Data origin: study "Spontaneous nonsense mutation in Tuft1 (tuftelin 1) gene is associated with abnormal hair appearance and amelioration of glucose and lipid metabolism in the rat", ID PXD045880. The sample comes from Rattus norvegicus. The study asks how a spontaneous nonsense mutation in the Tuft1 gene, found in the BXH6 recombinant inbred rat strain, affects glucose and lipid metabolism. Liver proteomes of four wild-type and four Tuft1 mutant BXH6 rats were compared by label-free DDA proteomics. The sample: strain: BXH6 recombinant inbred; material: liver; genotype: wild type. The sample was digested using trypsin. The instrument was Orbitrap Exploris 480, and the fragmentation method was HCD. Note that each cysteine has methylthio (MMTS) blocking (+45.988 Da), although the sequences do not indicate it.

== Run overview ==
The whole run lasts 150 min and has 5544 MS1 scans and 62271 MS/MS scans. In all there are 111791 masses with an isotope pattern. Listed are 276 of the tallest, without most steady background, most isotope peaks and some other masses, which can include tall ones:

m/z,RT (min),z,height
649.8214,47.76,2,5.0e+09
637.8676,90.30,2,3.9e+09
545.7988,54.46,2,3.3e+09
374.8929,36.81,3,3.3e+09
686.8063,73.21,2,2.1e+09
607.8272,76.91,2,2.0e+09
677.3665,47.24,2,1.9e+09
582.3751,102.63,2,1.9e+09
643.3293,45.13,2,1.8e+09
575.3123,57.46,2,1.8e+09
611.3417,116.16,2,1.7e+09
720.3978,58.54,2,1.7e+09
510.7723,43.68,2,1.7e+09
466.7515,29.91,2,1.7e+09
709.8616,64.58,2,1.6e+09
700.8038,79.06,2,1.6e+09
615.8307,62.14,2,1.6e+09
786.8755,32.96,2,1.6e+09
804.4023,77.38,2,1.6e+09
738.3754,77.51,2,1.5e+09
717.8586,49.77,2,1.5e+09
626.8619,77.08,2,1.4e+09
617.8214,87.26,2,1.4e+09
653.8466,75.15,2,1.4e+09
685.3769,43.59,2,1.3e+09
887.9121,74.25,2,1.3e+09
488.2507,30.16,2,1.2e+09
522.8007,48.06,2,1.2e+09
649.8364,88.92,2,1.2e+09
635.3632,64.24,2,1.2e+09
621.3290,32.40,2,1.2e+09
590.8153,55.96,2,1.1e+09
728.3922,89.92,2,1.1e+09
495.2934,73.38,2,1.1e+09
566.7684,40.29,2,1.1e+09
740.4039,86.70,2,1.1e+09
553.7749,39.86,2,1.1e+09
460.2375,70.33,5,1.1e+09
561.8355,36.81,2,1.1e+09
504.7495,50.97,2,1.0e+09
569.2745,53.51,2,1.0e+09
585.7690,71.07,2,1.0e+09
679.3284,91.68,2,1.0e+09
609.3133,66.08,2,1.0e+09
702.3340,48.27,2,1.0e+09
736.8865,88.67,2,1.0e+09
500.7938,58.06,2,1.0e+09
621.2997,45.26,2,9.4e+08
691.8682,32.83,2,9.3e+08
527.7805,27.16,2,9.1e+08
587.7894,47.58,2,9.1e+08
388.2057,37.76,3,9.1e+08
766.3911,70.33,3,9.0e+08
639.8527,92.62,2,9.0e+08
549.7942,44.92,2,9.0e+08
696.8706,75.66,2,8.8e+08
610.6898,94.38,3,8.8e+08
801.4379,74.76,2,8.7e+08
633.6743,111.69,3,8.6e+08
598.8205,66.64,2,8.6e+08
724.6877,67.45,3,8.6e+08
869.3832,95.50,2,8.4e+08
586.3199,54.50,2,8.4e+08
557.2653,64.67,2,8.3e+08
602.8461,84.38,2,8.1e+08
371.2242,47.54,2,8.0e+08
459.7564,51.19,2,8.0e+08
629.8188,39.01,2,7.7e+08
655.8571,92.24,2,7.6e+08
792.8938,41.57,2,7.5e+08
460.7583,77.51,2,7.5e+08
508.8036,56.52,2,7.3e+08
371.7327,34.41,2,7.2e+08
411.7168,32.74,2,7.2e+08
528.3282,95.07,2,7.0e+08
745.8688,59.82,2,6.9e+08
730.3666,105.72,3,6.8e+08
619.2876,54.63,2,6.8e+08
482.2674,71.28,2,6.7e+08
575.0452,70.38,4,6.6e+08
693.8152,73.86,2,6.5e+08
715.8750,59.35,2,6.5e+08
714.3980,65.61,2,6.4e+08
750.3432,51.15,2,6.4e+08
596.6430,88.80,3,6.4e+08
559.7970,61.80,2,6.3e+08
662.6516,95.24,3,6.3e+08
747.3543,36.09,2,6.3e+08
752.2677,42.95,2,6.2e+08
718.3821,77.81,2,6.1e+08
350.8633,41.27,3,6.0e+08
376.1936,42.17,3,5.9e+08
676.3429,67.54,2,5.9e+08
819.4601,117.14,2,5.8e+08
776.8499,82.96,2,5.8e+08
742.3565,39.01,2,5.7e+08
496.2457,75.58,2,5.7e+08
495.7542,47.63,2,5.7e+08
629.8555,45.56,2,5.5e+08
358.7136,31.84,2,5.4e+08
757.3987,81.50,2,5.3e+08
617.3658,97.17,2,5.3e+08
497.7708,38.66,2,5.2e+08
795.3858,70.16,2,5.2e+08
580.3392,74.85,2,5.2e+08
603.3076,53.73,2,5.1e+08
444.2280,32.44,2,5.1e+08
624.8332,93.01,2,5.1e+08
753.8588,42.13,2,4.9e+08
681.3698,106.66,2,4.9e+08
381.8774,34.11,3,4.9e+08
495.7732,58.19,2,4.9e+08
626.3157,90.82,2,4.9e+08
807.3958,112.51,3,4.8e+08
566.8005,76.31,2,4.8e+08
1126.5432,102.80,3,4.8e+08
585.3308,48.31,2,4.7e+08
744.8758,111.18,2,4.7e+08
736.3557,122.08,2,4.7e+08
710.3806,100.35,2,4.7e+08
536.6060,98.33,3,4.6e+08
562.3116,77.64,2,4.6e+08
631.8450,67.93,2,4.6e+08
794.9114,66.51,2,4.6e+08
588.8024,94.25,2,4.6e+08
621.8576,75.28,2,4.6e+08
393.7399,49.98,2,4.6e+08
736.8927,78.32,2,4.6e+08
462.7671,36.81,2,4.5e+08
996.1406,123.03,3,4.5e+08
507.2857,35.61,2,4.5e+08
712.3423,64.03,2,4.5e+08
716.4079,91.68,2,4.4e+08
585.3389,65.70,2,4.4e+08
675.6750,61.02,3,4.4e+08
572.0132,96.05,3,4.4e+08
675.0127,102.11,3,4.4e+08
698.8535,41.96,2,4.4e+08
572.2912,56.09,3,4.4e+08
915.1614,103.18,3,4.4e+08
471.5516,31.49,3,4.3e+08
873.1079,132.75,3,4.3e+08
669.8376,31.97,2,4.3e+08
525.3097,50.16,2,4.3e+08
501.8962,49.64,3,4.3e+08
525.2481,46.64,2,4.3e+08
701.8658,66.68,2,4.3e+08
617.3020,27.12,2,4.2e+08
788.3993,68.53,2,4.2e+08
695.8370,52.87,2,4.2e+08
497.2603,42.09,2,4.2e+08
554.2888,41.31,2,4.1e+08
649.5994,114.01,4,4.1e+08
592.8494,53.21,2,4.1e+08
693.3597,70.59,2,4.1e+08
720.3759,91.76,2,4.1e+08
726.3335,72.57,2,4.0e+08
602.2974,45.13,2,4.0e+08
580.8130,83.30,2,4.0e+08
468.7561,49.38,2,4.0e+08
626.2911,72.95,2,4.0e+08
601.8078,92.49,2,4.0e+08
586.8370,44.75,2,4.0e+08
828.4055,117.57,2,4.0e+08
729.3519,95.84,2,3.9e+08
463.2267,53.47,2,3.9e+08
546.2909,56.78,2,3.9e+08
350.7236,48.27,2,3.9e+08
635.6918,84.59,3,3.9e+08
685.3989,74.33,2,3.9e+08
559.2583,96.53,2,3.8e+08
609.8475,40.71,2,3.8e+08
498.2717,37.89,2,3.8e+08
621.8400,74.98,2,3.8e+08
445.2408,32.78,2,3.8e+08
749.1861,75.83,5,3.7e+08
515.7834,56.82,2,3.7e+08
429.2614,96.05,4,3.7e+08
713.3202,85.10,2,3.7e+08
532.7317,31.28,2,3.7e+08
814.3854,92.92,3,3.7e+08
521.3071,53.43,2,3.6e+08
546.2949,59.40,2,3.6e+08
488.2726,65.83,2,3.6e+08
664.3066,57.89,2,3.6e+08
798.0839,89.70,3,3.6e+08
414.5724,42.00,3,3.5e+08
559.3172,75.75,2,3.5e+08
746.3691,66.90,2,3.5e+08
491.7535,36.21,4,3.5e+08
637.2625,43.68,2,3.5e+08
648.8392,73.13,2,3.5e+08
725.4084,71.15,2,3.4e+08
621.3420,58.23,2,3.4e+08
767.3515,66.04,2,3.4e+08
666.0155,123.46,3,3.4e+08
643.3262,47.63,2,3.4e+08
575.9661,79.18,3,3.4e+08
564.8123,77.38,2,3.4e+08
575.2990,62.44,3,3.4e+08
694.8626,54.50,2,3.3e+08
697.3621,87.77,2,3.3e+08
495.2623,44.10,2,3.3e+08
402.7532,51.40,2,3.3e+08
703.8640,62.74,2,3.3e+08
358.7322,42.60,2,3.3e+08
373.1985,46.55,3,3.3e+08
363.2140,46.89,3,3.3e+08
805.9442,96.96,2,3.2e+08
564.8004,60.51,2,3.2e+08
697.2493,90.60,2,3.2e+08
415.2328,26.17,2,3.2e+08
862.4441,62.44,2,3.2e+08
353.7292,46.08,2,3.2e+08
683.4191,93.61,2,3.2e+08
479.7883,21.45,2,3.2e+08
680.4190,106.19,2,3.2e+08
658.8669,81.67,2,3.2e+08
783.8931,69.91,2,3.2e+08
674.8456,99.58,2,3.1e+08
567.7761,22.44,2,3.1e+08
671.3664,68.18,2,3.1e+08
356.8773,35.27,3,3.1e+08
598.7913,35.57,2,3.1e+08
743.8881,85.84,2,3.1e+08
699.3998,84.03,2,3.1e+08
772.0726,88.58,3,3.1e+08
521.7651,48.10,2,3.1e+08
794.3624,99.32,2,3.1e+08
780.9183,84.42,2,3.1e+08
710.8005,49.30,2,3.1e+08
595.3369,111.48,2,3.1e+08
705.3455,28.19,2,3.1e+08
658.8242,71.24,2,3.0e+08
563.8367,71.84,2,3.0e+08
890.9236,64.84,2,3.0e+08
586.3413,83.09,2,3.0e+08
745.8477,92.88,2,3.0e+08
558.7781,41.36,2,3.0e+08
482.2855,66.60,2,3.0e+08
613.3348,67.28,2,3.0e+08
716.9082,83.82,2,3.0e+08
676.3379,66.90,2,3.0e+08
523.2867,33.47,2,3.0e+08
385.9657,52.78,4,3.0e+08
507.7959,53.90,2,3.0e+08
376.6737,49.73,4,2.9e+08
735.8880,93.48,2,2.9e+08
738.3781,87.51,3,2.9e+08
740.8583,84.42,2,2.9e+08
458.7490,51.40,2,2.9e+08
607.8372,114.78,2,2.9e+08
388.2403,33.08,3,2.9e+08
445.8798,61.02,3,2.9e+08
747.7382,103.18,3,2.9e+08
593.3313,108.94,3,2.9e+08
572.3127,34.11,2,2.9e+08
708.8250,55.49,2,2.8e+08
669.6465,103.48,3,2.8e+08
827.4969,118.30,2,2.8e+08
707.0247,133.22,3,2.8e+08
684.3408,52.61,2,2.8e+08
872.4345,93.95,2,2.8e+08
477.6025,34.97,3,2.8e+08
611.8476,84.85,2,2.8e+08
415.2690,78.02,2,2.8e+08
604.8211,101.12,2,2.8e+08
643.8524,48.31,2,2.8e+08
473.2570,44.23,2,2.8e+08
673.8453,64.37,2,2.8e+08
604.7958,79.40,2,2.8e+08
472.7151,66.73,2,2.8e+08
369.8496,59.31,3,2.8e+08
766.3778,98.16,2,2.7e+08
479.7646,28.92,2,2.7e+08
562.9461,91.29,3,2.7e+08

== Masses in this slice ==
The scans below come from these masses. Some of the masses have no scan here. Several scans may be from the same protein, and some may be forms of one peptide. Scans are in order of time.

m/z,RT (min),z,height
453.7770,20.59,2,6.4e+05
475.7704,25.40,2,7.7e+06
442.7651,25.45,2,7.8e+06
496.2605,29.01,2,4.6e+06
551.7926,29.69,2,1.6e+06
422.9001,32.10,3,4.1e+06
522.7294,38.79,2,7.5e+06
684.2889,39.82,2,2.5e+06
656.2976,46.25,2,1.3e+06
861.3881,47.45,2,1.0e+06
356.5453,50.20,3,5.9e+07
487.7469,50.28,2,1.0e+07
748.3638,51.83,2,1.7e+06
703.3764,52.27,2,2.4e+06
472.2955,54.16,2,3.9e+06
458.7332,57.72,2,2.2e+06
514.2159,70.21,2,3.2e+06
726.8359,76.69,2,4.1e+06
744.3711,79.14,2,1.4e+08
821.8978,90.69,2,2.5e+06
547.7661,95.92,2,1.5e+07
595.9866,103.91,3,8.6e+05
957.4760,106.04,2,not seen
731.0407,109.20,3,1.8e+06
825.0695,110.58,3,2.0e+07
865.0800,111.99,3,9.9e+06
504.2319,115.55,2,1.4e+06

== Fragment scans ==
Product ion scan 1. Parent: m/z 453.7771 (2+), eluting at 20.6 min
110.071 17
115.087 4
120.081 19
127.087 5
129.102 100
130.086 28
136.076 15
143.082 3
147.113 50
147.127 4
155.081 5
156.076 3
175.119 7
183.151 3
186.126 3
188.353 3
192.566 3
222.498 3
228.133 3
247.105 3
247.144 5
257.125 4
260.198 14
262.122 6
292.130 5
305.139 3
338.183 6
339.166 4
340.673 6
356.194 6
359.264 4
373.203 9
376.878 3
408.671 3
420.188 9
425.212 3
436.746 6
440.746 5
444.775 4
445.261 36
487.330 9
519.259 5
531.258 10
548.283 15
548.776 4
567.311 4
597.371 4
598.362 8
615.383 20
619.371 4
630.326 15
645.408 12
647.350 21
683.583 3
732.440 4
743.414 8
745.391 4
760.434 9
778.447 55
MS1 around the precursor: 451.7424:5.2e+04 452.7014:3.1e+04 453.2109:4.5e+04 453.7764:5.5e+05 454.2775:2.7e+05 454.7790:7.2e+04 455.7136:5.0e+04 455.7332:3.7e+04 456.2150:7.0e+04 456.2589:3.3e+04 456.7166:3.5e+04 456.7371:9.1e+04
Leading candidate: KYQQVLK
Probability correct: 99%
Source protein: ATP-binding cassette sub-family C member 2 (Abcc2, Q63120)
Identified fragments:
147.113 → y1
260.198 → y2
359.264 → y3
615.383 → y5
778.447 → y6
548.283 → b4
647.350 → b5
760.434 → b6
129.102 → y1-H2O
130.086 → y1-NH3
598.362 → y5-NH3
531.258 → b4-NH3
630.326 → b5-NH3
743.414 → b6-NH3
732.440 → a6
445.261 → p-NH3²⁺
228.133 → internal-QV
257.125 → internal-QQ
292.130 → internal-YQ
356.194 → internal-QQV
420.188 → internal-YQQ
519.259 → internal-YQQV
136.076 → immonium Y

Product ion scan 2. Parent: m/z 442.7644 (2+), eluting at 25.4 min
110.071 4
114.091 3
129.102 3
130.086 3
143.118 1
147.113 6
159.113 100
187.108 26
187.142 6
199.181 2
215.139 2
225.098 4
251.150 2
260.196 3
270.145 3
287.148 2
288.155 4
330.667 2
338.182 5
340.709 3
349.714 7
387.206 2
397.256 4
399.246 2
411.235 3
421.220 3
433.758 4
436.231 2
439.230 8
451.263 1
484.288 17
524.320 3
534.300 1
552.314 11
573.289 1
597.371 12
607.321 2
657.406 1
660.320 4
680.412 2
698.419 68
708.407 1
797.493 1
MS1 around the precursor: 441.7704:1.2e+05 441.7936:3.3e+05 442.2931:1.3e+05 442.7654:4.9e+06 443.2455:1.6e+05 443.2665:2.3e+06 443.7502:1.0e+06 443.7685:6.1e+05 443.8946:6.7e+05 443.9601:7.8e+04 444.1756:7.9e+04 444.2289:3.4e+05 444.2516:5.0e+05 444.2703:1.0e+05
Leading candidate: SVTLSHIK
Probability correct: 99%
Source protein: Aldo-keto reductase family 1 member B7 (Akr1b7, Q5RJP0)
Identified fragments:
147.113 → y1
260.196 → y2
397.256 → y3
484.288 → y4
597.371 → y5
698.419 → y6
349.714 → y6²⁺
797.493 → y7
399.246 → y7²⁺
187.108 → b2
288.155 → b3
129.102 → y1-H2O
130.086 → y1-NH3
680.412 → y6-H2O
340.709 → y6-H2O²⁺
270.145 → b3-H2O
607.321 → b6-H2O
159.113 → a2
433.758 → p-H2O²⁺
215.139 → internal-TL
225.098 → internal-SH
251.150 → internal-HI
338.182 → internal-LSH
439.230 → internal-TLSH
451.263 → internal-LSHI
110.071 → immonium H

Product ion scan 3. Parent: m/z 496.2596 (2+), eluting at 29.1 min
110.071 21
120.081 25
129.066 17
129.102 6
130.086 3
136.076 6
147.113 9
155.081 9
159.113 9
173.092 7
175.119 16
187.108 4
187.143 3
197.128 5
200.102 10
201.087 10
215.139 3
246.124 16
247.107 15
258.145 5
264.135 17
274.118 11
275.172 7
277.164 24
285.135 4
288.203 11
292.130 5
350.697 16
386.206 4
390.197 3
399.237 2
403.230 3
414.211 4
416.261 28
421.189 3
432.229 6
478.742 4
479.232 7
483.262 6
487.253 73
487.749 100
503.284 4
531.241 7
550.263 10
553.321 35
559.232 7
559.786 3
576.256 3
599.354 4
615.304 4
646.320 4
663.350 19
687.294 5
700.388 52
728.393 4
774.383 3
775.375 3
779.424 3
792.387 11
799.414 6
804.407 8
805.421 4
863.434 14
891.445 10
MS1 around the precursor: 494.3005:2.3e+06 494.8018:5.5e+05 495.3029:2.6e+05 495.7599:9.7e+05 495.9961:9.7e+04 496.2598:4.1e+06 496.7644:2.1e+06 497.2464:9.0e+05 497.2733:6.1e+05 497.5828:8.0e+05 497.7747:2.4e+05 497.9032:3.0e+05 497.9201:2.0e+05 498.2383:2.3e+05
Leading candidate: QYFHQLR
Probability correct: 99%
Source protein: Leucine-rich PPR motif-containing protein, mitochondrial (Lrpprc, Q5SGE0)
Identified fragments:
175.119 → y1
288.203 → y2
416.261 → y3
553.321 → y4
277.164 → y4²⁺
700.388 → y5
350.697 → y5²⁺
432.229 → y6²⁺
292.130 → b2
576.256 → b4
399.237 → y3-NH3
274.118 → b2-H2O
421.189 → b3-H2O
559.232 → b4-NH3
687.294 → b5-NH3
264.135 → a2
487.253 → p-H2O²⁺
487.749 → p-NH3²⁺
285.135 → internal-FH
110.071 → immonium H
120.081 → immonium F
136.076 → immonium Y
Probable co-eluting peptide: GAAELM[Oxidation]QQK (2+), giving b2 129.066, y1 147.113, b3 200.102, y2 275.172, y3 403.230, y4 550.263, y5 663.350, y6 792.387, y7 863.434

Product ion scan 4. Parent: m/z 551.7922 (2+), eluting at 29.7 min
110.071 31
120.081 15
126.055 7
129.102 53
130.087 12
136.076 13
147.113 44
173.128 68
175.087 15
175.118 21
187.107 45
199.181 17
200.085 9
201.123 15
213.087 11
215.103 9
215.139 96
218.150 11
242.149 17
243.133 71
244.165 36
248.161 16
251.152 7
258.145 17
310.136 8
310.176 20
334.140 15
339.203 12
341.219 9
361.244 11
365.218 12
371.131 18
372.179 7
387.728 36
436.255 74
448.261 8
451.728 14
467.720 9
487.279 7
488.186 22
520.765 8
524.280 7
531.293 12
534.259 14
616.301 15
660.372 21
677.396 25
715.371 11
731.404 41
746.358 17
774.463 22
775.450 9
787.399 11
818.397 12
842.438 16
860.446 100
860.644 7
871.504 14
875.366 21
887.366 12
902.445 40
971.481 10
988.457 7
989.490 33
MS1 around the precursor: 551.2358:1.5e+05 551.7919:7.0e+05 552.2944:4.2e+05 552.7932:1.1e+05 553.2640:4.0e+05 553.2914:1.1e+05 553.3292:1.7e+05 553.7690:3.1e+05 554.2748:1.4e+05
Leading candidate: LEEANNALTK
Probability correct: 99%
Source protein: Rho-associated protein kinase 1 (Rock1, Q63644)
Identified fragments:
147.113 → y1
248.161 → y2
361.244 → y3
660.372 → y6
731.404 → y7
860.446 → y8
989.490 → y9
243.133 → b2
372.179 → b3
129.102 → y1-H2O
130.087 → y1-NH3
842.438 → y8-H2O
971.481 → y9-H2O
215.139 → a2

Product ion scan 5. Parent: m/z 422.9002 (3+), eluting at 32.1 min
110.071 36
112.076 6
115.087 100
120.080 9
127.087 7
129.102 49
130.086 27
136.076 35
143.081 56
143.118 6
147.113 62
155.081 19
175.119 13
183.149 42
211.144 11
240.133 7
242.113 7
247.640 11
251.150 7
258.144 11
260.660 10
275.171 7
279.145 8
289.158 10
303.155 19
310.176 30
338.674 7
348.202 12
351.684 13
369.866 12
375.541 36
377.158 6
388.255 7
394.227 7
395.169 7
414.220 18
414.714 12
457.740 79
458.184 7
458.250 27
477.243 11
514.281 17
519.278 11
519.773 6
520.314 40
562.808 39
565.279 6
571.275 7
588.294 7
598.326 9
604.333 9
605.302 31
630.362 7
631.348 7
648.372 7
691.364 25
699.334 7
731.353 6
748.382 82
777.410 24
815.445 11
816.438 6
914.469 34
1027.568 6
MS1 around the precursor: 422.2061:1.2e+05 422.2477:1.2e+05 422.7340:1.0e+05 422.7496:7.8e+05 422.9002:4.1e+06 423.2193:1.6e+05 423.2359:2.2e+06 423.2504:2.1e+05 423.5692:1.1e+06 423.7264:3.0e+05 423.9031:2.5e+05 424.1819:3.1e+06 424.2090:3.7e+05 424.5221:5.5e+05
Leading candidate: AAPIHEQPLYK
Probability correct: 99%
Source protein: Large ribosomal subunit protein mL37 (Mrpl37, Q6AXT0)
Identified fragments:
147.113 → y1
310.176 → y2
520.314 → y4
260.660 → y4²⁺
648.372 → y5
777.410 → y6
914.469 → y7
457.740 → y7²⁺
514.281 → y8²⁺
562.808 → y9²⁺
375.541 → y9³⁺
598.326 → y10²⁺
143.081 → b2
240.133 → b3
129.102 → y1-H2O
130.086 → y1-NH3
631.348 → y5-NH3
115.087 → a2
183.149 → internal-PI-CO
211.144 → internal-PI
251.150 → internal-IH
348.202 → internal-PIH
377.158 → internal-HEQ-H2O
395.169 → internal-HEQ
477.243 → internal-PIHE
605.302 → internal-PIHEQ
110.071 → immonium H
136.076 → immonium Y

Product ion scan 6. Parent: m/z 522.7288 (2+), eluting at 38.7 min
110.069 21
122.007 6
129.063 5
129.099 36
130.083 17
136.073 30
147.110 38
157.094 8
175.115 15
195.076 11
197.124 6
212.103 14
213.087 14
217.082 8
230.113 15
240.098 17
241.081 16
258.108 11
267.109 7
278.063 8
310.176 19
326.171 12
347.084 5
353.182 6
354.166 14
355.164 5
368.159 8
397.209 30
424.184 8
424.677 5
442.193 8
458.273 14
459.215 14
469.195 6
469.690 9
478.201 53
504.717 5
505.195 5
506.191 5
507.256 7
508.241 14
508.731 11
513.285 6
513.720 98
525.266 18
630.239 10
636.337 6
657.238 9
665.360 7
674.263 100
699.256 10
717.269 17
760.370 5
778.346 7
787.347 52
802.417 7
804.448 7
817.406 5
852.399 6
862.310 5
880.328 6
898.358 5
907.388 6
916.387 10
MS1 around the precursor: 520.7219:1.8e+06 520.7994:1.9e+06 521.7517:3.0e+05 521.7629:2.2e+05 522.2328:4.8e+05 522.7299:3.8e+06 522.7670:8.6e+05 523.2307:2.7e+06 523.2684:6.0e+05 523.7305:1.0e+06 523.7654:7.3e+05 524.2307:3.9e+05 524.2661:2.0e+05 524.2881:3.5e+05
Leading candidate: QEICQSYK
Probability correct: 99%
Source protein: Annexin A6 (Anxa6, P48037)
Identified fragments:
310.176 → y2
397.209 → y3
525.266 → y4
674.263 → y5
787.347 → y6
916.387 → y7
258.108 → b2
507.256 → y4-H2O
508.241 → y4-NH3
657.238 → y5-NH3
240.098 → b2-H2O
241.081 → b2-NH3
353.182 → b3-H2O
354.166 → b3-NH3
630.239 → b5-H2O
717.269 → b6-H2O
880.328 → b7-H2O
230.113 → a2
513.720 → p-H2O²⁺
278.063 → internal-CQ

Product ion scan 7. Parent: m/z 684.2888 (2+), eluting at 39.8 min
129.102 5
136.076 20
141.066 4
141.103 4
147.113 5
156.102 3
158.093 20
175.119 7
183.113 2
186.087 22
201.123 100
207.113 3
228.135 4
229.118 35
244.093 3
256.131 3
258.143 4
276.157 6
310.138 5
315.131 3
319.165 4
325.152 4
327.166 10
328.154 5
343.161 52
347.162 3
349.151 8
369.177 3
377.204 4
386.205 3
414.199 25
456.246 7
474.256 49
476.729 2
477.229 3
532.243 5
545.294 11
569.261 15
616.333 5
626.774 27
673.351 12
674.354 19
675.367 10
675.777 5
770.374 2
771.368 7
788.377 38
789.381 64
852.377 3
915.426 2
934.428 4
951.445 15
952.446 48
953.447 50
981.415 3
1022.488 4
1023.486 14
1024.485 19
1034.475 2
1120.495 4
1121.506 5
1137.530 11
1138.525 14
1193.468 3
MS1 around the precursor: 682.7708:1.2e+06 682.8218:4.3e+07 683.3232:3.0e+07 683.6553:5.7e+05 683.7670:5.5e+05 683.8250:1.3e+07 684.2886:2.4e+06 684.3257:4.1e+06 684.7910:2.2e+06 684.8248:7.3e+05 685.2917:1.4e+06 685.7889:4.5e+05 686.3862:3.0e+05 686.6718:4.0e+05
Leading candidate: DDREAQSICER
Probability correct: 90%
Source protein: AP-2 complex subunit beta (Ap2b1, P62944) (or a close relative)
Identified fragments:
175.119 → y1
852.377 → y7
981.415 → y8
1137.530 → y9
569.261 → y9²⁺
626.774 → y10²⁺
915.426 → b8
1193.468 → b10
158.093 → y1-NH3
1120.495 → y9-NH3
349.151 → b6-H2O²⁺
675.777 → p-NH3²⁺
1121.506 → y9-NH3 M+1
1138.525 → y9 M+1

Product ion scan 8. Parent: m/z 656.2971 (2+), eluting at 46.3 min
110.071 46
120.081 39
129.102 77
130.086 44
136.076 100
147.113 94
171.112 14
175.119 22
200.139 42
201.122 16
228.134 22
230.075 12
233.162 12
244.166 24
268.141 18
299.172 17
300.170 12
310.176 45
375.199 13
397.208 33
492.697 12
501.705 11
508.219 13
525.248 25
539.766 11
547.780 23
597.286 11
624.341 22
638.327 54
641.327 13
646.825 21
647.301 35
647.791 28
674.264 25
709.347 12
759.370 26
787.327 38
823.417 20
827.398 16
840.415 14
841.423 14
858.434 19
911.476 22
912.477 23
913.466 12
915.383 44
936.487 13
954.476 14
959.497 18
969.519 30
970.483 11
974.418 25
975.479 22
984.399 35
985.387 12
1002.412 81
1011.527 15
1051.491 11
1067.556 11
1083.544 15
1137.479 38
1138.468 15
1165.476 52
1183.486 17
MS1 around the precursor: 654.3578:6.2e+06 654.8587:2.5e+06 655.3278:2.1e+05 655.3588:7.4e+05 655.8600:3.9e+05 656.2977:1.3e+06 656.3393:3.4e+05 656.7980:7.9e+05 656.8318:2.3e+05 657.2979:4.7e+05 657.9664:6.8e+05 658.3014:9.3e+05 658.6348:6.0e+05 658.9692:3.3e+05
Against scan 6, the neutral mass is about 267.14 Da heavier. The peaks in common include that scan's y2, y3 and y5.
Leading candidate: [Gln->pyro-Glu]-QRQEICQSYK
Probability correct: 99%
Source protein: Annexin A6 (Anxa6, P48037)
Identified fragments:
147.113 → y1
310.176 → y2
397.208 → y3
674.264 → y5
268.141 → b2
638.327 → b5
787.327 → b6
915.383 → b7
1002.412 → b8
501.705 → b8²⁺
1165.476 → b9
129.102 → y1-H2O
130.086 → y1-NH3
508.219 → b4-NH3
984.399 → b8-H2O
985.387 → b8-NH3
974.418 → a8
1137.479 → a9
136.076 → immonium Y

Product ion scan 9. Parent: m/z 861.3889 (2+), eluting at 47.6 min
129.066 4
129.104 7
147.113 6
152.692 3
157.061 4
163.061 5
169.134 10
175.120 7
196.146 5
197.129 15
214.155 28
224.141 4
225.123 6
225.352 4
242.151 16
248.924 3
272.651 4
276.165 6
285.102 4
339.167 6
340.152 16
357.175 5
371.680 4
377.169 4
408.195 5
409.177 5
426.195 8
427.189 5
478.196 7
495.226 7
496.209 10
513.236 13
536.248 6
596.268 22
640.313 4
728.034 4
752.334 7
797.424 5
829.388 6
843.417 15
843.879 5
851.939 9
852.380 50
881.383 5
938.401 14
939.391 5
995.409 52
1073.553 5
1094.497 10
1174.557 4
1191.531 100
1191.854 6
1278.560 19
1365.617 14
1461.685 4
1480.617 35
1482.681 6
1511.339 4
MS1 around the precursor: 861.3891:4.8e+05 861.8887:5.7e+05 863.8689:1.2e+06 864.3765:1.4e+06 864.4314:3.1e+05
Leading candidate: QIDSSPVGGETDEMTR
Probability correct: 99%
Source protein: Protein transport protein sec16 (Sec16a, A0A8I5ZTA3)
Identified fragments:
175.120 → y1
276.165 → y2
536.248 → y4
752.334 → y6
881.383 → y7
938.401 → y8
995.409 → y9
1094.497 → y10
1191.531 → y11
596.268 → y11²⁺
1278.560 → y12
1365.617 → y13
1480.617 → y14
242.151 → b2
357.175 → b3
224.141 → b2-H2O
225.123 → b2-NH3
339.167 → b3-H2O
340.152 → b3-NH3
426.195 → b4-H2O
427.189 → b4-NH3
513.236 → b5-H2O
214.155 → a2
852.380 → p-H2O²⁺
169.134 → internal-PV-CO
197.129 → internal-PV

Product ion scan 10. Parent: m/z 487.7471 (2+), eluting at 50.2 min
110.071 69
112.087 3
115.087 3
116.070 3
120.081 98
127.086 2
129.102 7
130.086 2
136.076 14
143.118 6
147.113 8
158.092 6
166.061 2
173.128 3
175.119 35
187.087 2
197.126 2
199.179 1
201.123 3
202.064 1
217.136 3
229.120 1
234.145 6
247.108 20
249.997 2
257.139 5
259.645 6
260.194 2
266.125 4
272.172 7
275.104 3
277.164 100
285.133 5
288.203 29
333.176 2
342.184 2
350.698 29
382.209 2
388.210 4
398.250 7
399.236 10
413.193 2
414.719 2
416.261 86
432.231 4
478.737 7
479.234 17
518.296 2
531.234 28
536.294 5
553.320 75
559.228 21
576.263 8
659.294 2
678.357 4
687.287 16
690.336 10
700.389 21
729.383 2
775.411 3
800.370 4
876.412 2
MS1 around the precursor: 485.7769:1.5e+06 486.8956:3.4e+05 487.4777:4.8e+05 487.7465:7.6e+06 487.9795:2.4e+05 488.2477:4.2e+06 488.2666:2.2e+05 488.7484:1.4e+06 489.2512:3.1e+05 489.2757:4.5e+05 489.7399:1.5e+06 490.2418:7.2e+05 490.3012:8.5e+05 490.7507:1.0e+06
Compared with scan 3, the neutral mass is about 17.02 Da lighter. Recurring here: that scan's y1, y2, y3, y4, y4²⁺, y5, y5²⁺ and y6²⁺. Moved by the same mass: that scan's b2 to 275.104, b4 to 559.228.
Leading candidate: [Gln->pyro-Glu]-QYFHQLR
Probability correct: 99%
Source protein: Leucine-rich PPR motif-containing protein, mitochondrial (Lrpprc, Q5SGE0)
Identified fragments:
175.119 → y1
288.203 → y2
416.261 → y3
553.320 → y4
277.164 → y4²⁺
700.389 → y5
350.698 → y5²⁺
432.231 → y6²⁺
275.104 → b2
559.228 → b4
687.287 → b5
800.370 → b6
158.092 → y1-NH3
398.250 → y3-H2O
399.236 → y3-NH3
536.294 → y4-NH3
342.184 → y5-NH3²⁺
247.108 → a2
531.234 → a4
659.294 → a5
478.737 → p-H2O²⁺
479.234 → p-NH3²⁺
257.139 → internal-FH-CO
266.125 → internal-HQ
285.133 → internal-FH
413.193 → internal-FHQ
110.071 → immonium H
112.087 → immonium R-NH3
120.081 → immonium F
136.076 → immonium Y

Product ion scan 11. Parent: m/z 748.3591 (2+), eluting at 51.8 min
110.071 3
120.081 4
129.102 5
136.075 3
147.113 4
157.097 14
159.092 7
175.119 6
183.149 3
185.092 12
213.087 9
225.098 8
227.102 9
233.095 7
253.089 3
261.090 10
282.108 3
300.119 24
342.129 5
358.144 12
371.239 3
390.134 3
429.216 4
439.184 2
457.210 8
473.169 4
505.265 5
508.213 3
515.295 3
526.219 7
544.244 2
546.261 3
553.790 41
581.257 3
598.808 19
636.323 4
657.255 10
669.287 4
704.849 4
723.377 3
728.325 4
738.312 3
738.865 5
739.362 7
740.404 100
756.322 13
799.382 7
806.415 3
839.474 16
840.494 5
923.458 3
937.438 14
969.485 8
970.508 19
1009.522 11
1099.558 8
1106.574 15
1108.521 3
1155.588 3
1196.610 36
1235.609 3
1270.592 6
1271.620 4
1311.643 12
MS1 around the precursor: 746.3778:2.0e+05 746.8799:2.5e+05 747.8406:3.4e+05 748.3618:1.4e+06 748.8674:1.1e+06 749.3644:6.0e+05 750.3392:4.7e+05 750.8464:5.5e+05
Leading candidate: SPDPEMVPQGSPVR
Probability correct: 90%
Source protein: Protein transport protein sec16 (Sec16a, A0A8I5ZTA3)
Identified fragments:
175.119 → y1
371.239 → y3
515.295 → y5
740.404 → y7
839.474 → y8
970.508 → y9
1099.558 → y10
1196.610 → y11
598.808 → y11²⁺
1311.643 → y12
704.849 → y13²⁺
185.092 → b2
300.119 → b3
526.219 → b5
657.255 → b6
756.322 → b7
723.377 → y7-NH3
282.108 → b3-H2O
738.312 → b7-H2O
157.097 → a2
728.325 → a7
739.362 → p-H2O²⁺
213.087 → internal-PD
227.102 → internal-PE
233.095 → internal-EM-CO
261.090 → internal-EM
342.129 → internal-DPE
358.144 → internal-PEM
439.184 → internal-PDPE
457.210 → internal-PEMV
473.169 → internal-DPEM
669.287 → internal-PDPEMV

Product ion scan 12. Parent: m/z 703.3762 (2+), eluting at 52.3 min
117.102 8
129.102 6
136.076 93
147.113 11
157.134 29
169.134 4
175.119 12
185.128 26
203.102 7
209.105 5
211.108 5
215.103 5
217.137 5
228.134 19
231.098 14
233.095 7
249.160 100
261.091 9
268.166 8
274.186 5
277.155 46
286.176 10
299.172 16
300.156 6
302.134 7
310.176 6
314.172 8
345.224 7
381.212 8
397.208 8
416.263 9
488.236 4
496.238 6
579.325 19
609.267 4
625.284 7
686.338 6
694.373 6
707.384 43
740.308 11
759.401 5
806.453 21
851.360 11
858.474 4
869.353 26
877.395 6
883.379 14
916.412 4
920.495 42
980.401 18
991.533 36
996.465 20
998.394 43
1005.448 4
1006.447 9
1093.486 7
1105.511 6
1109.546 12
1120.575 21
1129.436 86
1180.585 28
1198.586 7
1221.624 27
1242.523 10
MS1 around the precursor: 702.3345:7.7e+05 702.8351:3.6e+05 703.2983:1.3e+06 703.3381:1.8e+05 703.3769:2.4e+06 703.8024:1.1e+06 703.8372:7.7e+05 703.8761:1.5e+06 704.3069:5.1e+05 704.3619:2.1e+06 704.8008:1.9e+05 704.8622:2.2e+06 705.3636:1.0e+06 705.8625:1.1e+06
Leading candidate: ALTEANVQYAAVR
Probability correct: 99%
Source protein: Tyrosine-protein phosphatase non-receptor type 23 (Ptpn23, F1M951)
Identified fragments:
175.119 → y1
274.186 → y2
345.224 → y3
416.263 → y4
579.325 → y5
707.384 → y6
806.453 → y7
920.495 → y8
991.533 → y9
1120.575 → y10
1221.624 → y11
185.128 → b2
286.176 → b3
268.166 → b3-H2O
397.208 → b4-H2O
157.134 → a2
694.373 → p-H2O²⁺
302.134 → internal-TEA
136.076 → immonium Y
Probable co-eluting peptide: YLMEEDEDAYK (2+), giving y1 147.113, b2 277.155, y2 310.176, y3 381.212, y4 496.238, y5 625.284, y6 740.308, y7 869.353, y8 998.394, y9 1129.436, y10 1242.523

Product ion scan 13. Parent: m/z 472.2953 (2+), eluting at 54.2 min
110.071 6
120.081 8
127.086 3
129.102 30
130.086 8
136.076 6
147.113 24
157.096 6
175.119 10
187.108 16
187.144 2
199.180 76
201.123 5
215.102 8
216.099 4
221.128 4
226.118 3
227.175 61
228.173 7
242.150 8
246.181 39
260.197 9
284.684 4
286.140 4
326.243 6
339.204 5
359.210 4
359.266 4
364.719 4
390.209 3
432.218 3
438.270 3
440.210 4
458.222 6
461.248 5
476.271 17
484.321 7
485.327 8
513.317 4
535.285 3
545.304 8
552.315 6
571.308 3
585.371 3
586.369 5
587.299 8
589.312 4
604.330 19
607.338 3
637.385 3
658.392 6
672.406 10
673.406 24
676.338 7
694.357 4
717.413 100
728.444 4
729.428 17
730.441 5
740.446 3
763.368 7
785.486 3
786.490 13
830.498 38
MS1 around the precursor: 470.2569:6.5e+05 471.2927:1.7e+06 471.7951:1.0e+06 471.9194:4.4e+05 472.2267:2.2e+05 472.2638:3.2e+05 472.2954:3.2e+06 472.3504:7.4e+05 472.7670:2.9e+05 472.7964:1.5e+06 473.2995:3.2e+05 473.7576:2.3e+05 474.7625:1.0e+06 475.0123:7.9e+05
Leading candidate: ILLQSELK
Probability correct: 99%
Source protein: Rho-associated protein kinase 1 (Rock1, Q63644)
Identified fragments:
147.113 → y1
260.197 → y2
476.271 → y4
604.330 → y5
717.413 → y6
359.210 → y6²⁺
830.498 → y7
227.175 → b2
129.102 → y1-H2O
130.086 → y1-NH3
587.299 → y5-NH3
199.180 → a2
216.099 → internal-QS
242.150 → internal-LQ
458.222 → internal-LQSE
Probable co-eluting peptide: GVISTPVIR (2+), giving b2 157.096, y1 175.119, y4 484.321, y5 585.371, y6 672.406, y7 785.486

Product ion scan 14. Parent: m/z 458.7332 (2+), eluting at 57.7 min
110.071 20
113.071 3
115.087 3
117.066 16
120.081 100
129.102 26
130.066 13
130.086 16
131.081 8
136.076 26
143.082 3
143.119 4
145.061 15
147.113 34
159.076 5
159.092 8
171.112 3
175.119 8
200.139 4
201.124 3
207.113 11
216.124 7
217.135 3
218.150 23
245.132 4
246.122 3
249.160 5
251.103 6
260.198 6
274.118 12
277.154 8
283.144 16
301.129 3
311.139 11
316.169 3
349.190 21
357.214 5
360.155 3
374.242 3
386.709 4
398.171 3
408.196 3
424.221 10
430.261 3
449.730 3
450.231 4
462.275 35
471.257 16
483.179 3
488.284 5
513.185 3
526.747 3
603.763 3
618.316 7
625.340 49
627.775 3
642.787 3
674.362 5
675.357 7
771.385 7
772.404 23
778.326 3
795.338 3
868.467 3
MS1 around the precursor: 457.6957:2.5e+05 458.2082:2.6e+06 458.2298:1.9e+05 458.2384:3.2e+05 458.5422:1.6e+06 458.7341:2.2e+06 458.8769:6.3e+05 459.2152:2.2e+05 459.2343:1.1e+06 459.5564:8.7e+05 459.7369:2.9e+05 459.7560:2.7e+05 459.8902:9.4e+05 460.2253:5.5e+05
Leading candidate: GSFYLMAK
Probability correct: 99%
Source protein: ATP-binding cassette sub-family C member 2 (Abcc2, Q63120)
Identified fragments:
147.113 → y1
218.150 → y2
349.190 → y3
462.275 → y4
625.340 → y5
772.404 → y6
386.709 → y6²⁺
145.061 → b2
129.102 → y1-H2O
130.086 → y1-NH3
200.139 → y2-H2O
201.124 → y2-NH3
274.118 → b3-H2O
117.066 → a2
449.730 → p-H2O²⁺
217.135 → internal-LM-CO
245.132 → internal-LM
249.160 → internal-YL-CO
277.154 → internal-YL
283.144 → internal-FY-CO
311.139 → internal-FY
316.169 → internal-LMA
398.171 → internal-SFY
408.196 → internal-YLM
424.221 → internal-FYL
120.081 → immonium F
136.076 → immonium Y

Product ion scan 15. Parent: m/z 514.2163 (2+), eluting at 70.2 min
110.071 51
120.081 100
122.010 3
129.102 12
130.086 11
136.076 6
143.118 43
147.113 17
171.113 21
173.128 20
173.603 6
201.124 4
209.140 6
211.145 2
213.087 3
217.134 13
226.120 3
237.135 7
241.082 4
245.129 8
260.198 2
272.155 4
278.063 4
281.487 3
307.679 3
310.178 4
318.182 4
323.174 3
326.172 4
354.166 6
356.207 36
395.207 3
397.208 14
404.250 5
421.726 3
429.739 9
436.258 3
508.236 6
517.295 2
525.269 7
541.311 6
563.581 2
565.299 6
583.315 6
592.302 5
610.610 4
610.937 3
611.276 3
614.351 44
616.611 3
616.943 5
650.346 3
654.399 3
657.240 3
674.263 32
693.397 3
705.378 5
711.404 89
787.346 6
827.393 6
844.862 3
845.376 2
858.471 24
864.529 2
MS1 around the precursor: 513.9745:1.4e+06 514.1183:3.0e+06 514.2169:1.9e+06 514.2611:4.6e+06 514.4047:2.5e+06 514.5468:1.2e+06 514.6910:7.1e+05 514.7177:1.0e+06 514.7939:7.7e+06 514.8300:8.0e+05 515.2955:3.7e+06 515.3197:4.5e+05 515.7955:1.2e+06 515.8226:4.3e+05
Against scan 6, the neutral mass is about 17.02 Da lighter. Recurring here: that scan's y2, y3, y4, y5 and y6. Shifted by that mass: scan 6's b2 to 241.082.
Leading candidate: [Gln->pyro-Glu]-QEICQSYK
Probability correct: 99%
Source protein: Annexin A6 (Anxa6, P48037)
Identified fragments:
147.113 → y1
310.178 → y2
397.208 → y3
525.269 → y4
674.263 → y5
787.346 → y6
241.082 → b2
354.166 → b3
129.102 → y1-H2O
130.086 → y1-NH3
508.236 → y4-NH3
657.240 → y5-NH3
213.087 → a2
326.172 → a3
136.076 → immonium Y

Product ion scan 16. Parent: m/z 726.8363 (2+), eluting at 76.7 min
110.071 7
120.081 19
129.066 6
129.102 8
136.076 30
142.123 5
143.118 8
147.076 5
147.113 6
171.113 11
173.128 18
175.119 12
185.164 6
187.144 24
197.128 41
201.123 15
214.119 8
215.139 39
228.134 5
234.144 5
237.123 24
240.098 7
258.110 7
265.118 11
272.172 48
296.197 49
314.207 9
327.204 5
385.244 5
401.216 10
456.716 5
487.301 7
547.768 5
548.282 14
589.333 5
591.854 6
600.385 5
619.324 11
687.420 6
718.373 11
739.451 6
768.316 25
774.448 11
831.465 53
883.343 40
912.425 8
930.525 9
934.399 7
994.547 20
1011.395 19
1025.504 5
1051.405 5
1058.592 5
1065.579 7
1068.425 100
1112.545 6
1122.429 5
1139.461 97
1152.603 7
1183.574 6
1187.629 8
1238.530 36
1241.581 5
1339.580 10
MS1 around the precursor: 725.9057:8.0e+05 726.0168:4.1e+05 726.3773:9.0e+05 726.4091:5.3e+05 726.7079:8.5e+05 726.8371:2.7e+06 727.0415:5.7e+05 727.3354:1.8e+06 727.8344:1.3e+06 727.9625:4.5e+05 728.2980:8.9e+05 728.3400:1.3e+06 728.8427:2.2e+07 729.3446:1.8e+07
Leading candidate: ITVAGQDCAFEPR
Probability correct: 99%
Source protein: Plexin-B2 (Plxnb2, A6K7K6)
Identified fragments:
175.119 → y1
272.172 → y2
401.216 → y3
548.282 → y4
619.324 → y5
768.316 → y6
883.343 → y7
1011.395 → y8
1068.425 → y9
1139.461 → y10
1238.530 → y11
1339.580 → y12
215.139 → b2
314.207 → b3
385.244 → b4
1051.405 → y9-NH3
1122.429 → y10-NH3
197.128 → b2-H2O
296.197 → b3-H2O
187.144 → a2
129.066 → internal-AG
143.118 → internal-VA-CO
171.113 → internal-VA
173.128 → internal-TV-CO
201.123 → internal-TV
228.134 → internal-VAG
120.081 → immonium F

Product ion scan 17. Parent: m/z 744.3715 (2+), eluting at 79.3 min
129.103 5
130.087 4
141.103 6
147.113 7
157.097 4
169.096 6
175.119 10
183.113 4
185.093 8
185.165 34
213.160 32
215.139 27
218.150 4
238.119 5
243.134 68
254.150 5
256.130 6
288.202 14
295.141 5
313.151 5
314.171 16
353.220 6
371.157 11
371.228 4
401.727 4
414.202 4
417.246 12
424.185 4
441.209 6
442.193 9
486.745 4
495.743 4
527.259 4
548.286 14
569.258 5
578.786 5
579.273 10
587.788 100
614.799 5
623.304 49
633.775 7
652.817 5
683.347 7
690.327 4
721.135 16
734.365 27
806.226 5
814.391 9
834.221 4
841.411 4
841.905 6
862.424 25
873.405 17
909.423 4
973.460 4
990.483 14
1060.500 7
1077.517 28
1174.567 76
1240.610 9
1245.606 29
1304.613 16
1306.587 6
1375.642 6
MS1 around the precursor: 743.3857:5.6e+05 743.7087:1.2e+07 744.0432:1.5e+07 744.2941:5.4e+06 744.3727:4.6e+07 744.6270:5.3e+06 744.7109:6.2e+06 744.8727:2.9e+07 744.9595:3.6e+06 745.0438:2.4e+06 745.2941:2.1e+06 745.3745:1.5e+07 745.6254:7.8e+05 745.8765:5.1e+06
Leading candidate: LEAPSQQWMELR
Probability correct: 99%
Source protein: 5-hydroxyisourate hydrolase (RGD1309350_predicted, A6HXK1)
Identified fragments:
175.119 → y1
288.202 → y2
417.246 → y3
548.286 → y4
734.365 → y5
862.424 → y6
990.483 → y7
495.743 → y7²⁺
1077.517 → y8
1174.567 → y9
587.788 → y9²⁺
1245.606 → y10
623.304 → y10²⁺
243.134 → b2
314.171 → b3
973.460 → y7-NH3
486.745 → y7-H2O²⁺
578.786 → y9-H2O²⁺
579.273 → y9-NH3²⁺
215.139 → a2
141.103 → internal-AP-CO
157.097 → internal-PS-CO
169.096 → internal-AP
185.093 → internal-PS
238.119 → internal-APS-H2O
256.130 → internal-APS
295.141 → internal-PSQ-H2O
313.151 → internal-PSQ
441.209 → internal-PSQQ

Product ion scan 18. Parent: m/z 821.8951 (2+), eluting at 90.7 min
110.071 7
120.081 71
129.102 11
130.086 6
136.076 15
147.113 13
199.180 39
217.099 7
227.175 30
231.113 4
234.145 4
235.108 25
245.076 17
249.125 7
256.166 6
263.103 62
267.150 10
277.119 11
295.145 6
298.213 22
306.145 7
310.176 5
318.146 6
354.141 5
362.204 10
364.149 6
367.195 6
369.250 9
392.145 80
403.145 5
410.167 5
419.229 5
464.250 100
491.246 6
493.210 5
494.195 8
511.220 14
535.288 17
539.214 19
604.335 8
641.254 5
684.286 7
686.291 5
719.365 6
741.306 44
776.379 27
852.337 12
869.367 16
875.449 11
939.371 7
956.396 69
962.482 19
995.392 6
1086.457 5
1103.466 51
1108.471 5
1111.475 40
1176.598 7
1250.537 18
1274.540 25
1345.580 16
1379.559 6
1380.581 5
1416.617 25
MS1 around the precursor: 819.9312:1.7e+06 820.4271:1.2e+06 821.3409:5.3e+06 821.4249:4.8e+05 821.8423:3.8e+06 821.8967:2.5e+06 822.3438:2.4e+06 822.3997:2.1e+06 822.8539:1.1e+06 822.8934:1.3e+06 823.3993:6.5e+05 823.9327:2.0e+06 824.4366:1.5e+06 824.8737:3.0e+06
Leading candidate: LIAAYCSVGDIEGASK
Probability correct: 99%
Source protein: Leucine-rich PPR motif-containing protein, mitochondrial (Lrpprc, Q5SGE0)
Identified fragments:
147.113 → y1
234.145 → y2
362.204 → y4
491.246 → y5
604.335 → y6
719.365 → y7
776.379 → y8
875.449 → y9
962.482 → y10
1111.475 → y11
1274.540 → y12
1345.580 → y13
1416.617 → y14
227.175 → b2
298.213 → b3
369.250 → b4
129.102 → y1-H2O
130.086 → y1-NH3
199.180 → a2
256.166 → internal-IAA
306.145 → internal-AAY
419.229 → internal-IAAY
136.076 → immonium Y
Probable co-eluting peptide: FDEFFSQGCAPGYK (2+), giving b2 263.103, y2 310.176, y3 367.195, b3 392.145, y4 464.250, y5 535.288, b4 539.214, y6 684.286, y7 741.306, y8 869.367, y9 956.396, y10 1103.466, y11 1250.537

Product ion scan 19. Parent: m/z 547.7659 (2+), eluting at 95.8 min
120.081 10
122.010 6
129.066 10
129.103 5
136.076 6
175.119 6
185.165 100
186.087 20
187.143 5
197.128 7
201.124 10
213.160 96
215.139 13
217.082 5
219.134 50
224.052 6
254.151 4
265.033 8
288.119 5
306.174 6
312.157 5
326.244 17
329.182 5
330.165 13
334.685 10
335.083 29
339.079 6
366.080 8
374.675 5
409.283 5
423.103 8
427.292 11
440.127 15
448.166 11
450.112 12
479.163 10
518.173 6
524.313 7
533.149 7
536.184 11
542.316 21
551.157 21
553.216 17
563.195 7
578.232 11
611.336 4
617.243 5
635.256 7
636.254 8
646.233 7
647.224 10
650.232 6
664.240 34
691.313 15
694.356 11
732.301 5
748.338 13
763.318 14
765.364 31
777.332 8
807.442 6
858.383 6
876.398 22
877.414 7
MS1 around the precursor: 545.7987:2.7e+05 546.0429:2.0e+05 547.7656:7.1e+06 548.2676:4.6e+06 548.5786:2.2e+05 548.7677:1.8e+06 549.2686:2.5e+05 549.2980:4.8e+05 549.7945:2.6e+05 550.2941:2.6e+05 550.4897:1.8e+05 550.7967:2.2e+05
Leading candidate: IVITDCGQLS
Probability correct: 99%
Source protein: Peptidyl-prolyl cis-trans isomerase F, mitochondrial (Ppif, P29117)
Identified fragments:
219.134 → y2
553.216 → y5
213.160 → b2
326.244 → b3
427.292 → b4
542.316 → b5
691.313 → b6
748.338 → b7
876.398 → b8
201.124 → y2-H2O
329.182 → y3-H2O
330.165 → y3-NH3
536.184 → y5-NH3
650.232 → y6-H2O
409.283 → b4-H2O
524.313 → b5-H2O
858.383 → b8-H2O
185.165 → a2
186.087 → internal-GQ
187.143 → internal-IT-CO
197.128 → internal-IT-H2O
215.139 → internal-IT
217.082 → internal-TD
265.033 → internal-DC
335.083 → internal-CGQ
366.080 → internal-TDC
423.103 → internal-TDCG
448.166 → internal-CGQL
450.112 → internal-DCGQ
479.163 → internal-ITDC

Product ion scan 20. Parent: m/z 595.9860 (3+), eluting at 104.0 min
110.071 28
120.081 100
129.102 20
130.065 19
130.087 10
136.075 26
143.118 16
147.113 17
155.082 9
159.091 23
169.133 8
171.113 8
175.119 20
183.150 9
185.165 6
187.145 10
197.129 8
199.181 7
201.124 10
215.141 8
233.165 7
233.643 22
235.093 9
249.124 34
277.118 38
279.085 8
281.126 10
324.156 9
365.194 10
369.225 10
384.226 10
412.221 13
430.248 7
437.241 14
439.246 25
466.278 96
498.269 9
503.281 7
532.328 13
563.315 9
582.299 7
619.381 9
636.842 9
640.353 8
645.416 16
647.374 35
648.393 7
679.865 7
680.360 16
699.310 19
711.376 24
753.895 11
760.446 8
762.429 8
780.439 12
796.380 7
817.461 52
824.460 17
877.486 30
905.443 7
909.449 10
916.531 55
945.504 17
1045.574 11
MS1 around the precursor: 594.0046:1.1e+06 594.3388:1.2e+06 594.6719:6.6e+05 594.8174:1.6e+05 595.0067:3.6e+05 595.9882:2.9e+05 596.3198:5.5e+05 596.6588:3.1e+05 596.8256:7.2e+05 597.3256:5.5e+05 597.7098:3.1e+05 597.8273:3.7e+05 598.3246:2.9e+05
Leading candidate: LCPPELPIPGSGLPPPR
Probability correct: 99%
Source protein: Multifunctional protein CAD (Cad, A0A8I5ZMM2)
Identified fragments:
175.119 → y1
369.225 → y3
466.278 → y4
233.643 → y4²⁺
780.439 → y8
877.486 → y9
439.246 → y9²⁺
762.429 → y15²⁺
699.310 → b6
796.380 → b7
909.449 → b8
430.248 → y9-H2O²⁺
235.093 → a2
324.156 → internal-PPE
412.221 → internal-PGSGL
437.241 → internal-PPEL
647.374 → internal-PPELPI

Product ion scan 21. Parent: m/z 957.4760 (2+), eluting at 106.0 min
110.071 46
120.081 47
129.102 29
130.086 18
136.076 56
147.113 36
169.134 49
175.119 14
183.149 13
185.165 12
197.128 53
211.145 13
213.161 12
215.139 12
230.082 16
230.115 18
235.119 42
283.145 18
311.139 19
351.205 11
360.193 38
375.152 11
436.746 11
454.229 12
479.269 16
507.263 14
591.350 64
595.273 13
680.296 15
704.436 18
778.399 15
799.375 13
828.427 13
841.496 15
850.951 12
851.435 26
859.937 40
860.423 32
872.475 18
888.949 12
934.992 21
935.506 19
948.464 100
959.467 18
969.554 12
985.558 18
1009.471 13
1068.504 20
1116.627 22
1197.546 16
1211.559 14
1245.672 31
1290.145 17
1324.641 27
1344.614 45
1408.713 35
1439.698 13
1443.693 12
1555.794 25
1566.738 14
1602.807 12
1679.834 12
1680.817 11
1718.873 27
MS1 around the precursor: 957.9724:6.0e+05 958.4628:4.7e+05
Leading candidate: HPLTLEDVWDIDEGFK
Probability correct: 90%
Source protein: ATP-binding cassette sub-family C member 2 (Abcc2, Q63120)
Identified fragments:
147.113 → y1
351.205 → y3
595.273 → y5
1009.471 → y8
1566.738 → y13
1679.834 → y14
888.949 → y15²⁺
235.119 → b2
129.102 → y1-H2O
130.086 → y1-NH3
948.464 → p-H2O²⁺
110.071 → immonium H
120.081 → immonium F
Probable co-eluting peptide: ELTQVFEFQLASEDMK (2+), giving y6 680.296, y9 1068.504, y10 1197.546, y11 1344.614, y12 1443.693

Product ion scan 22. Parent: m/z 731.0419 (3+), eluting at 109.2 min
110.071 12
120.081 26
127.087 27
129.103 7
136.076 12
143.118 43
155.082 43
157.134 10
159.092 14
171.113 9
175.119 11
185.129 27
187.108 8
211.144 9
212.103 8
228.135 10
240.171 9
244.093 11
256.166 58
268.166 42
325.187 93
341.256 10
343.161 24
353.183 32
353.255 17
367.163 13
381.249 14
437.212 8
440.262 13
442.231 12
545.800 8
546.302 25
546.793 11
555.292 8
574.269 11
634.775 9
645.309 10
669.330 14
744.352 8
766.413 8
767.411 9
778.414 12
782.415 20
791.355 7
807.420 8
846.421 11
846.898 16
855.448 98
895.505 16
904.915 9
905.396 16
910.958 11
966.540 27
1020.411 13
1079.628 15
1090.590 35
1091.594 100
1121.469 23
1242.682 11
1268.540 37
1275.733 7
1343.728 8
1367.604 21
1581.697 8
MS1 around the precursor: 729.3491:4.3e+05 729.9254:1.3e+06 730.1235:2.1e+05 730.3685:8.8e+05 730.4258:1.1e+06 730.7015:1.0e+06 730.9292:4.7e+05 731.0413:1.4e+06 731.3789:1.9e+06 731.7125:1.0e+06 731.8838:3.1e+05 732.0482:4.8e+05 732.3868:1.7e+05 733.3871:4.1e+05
Leading candidate: [Gln->pyro-Glu]-QAGIEPGPDTYLALLNAHAEK
Probability correct: 99%
Source protein: Leucine-rich PPR motif-containing protein, mitochondrial (Lrpprc, Q5SGE0)
Identified fragments:
555.292 → y5
669.330 → y6
782.415 → y7
895.505 → y8
966.540 → y9
1079.628 → y10
1242.682 → y11
1343.728 → y12
778.414 → y14²⁺
855.448 → y16²⁺
353.183 → b4
129.103 → y1-H2O
910.958 → y17-H2O²⁺
155.082 → a2
212.103 → a3
325.187 → a4
367.163 → internal-PGPD
110.071 → immonium H
136.076 → immonium Y

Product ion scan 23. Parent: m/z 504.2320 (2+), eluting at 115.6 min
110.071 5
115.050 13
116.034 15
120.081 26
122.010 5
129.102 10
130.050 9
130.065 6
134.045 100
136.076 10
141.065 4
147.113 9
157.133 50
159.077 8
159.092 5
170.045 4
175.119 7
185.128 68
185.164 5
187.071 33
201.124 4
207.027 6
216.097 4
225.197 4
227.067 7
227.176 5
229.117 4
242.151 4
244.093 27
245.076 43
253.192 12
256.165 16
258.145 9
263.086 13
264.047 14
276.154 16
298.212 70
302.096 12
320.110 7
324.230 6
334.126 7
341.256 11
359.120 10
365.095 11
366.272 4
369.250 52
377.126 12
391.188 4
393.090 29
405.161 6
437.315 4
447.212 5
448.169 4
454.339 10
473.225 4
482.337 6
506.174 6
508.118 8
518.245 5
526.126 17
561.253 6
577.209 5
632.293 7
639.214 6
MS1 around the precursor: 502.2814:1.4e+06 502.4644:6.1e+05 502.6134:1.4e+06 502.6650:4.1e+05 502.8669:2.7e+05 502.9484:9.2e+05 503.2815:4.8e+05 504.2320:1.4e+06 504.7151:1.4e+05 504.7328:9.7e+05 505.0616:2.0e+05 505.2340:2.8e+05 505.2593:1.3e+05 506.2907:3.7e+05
Leading candidate: ALLALCGGED
Probability correct: 99%
Source protein: Annexin A6 (Anxa6, P48037)
Identified fragments:
134.045 → y1
263.086 → y2
320.110 → y3
377.126 → y4
526.126 → y5
639.214 → y6
185.128 → b2
298.212 → b3
369.250 → b4
482.337 → b5
116.034 → y1-H2O
245.076 → y2-H2O
302.096 → y3-H2O
359.120 → y4-H2O
508.118 → y5-H2O
157.133 → a2
341.256 → a4
454.339 → a5
115.050 → internal-GG
159.077 → internal-GE-CO
187.071 → internal-GE
207.027 → internal-CG
227.176 → internal-LL
244.093 → internal-GGE
264.047 → internal-CGG
334.126 → internal-ALC
393.090 → internal-CGGE
447.212 → internal-LALC

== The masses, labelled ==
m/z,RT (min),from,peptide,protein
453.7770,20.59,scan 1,KYQQVLK,Abcc2
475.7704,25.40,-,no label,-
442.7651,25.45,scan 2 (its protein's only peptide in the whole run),SVTLSHIK,Akr1b7 (rests on one peptide)
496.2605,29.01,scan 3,QYFHQLR,Lrpprc
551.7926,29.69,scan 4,LEEANNALTK,Rock1
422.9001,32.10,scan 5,AAPIHEQPLYK,Mrpl37
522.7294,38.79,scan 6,QEICQSYK,Anxa6
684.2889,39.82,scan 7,DDREAQSICER,Ap2b1 (or a close relative)
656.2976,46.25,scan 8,[Gln->pyro-Glu]-QRQEICQSYK,Anxa6
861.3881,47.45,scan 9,QIDSSPVGGETDEMTR,Sec16a
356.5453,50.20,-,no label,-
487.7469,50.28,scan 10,[Gln->pyro-Glu]-QYFHQLR,Lrpprc
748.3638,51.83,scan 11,SPDPEMVPQGSPVR,Sec16a
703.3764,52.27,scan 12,ALTEANVQYAAVR,Ptpn23
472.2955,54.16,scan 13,ILLQSELK,Rock1
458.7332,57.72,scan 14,GSFYLMAK,Abcc2
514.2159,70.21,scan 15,[Gln->pyro-Glu]-QEICQSYK,Anxa6
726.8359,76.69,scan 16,ITVAGQDCAFEPR,Plxnb2
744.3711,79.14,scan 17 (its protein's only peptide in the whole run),LEAPSQQWMELR,5-hydroxyisourate hydrolase (A6HXK1) (rests on one peptide)
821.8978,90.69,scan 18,LIAAYCSVGDIEGASK,Lrpprc
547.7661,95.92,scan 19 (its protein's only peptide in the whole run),IVITDCGQLS,Ppif (rests on one peptide)
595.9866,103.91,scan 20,LCPPELPIPGSGLPPPR,Cad
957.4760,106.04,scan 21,HPLTLEDVWDIDEGFK,Abcc2
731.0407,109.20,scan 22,[Gln->pyro-Glu]-QAGIEPGPDTYLALLNAHAEK,Lrpprc
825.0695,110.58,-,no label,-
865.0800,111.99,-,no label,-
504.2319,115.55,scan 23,ALLALCGGED,Anxa6

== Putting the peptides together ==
- Scans 1, 14 and 21: 3 peptides of ATP-binding cassette sub-family C member 2 (Abcc2, Q63120). These scans cover residues 218-233, 725-731 and 1522-1529 of its 1541 residues.
- Scans 3, 10, 18 and 22: 3 peptides of Leucine-rich PPR motif-containing protein, mitochondrial (Lrpprc, Q5SGE0). These scans cover residues 202-217, 259-279 and 605-611 of its 1392 residues.
- Scans 4 and 13: 2 peptides of Rho-associated protein kinase 1 (Rock1, Q63644). These scans cover residues 784-791 and 941-950 of its 1369 residues.
- Scans 6, 8, 15 and 23: 3 peptides of Annexin A6 (Anxa6, P48037). These scans cover residues 54-63 and 664-673 of its 673 residues.
- Scans 9 and 11: 2 peptides of Protein transport protein sec16 (Sec16a, A0A8I5ZTA3). These scans cover residues 579-594 and 2031-2044 of its 2366 residues.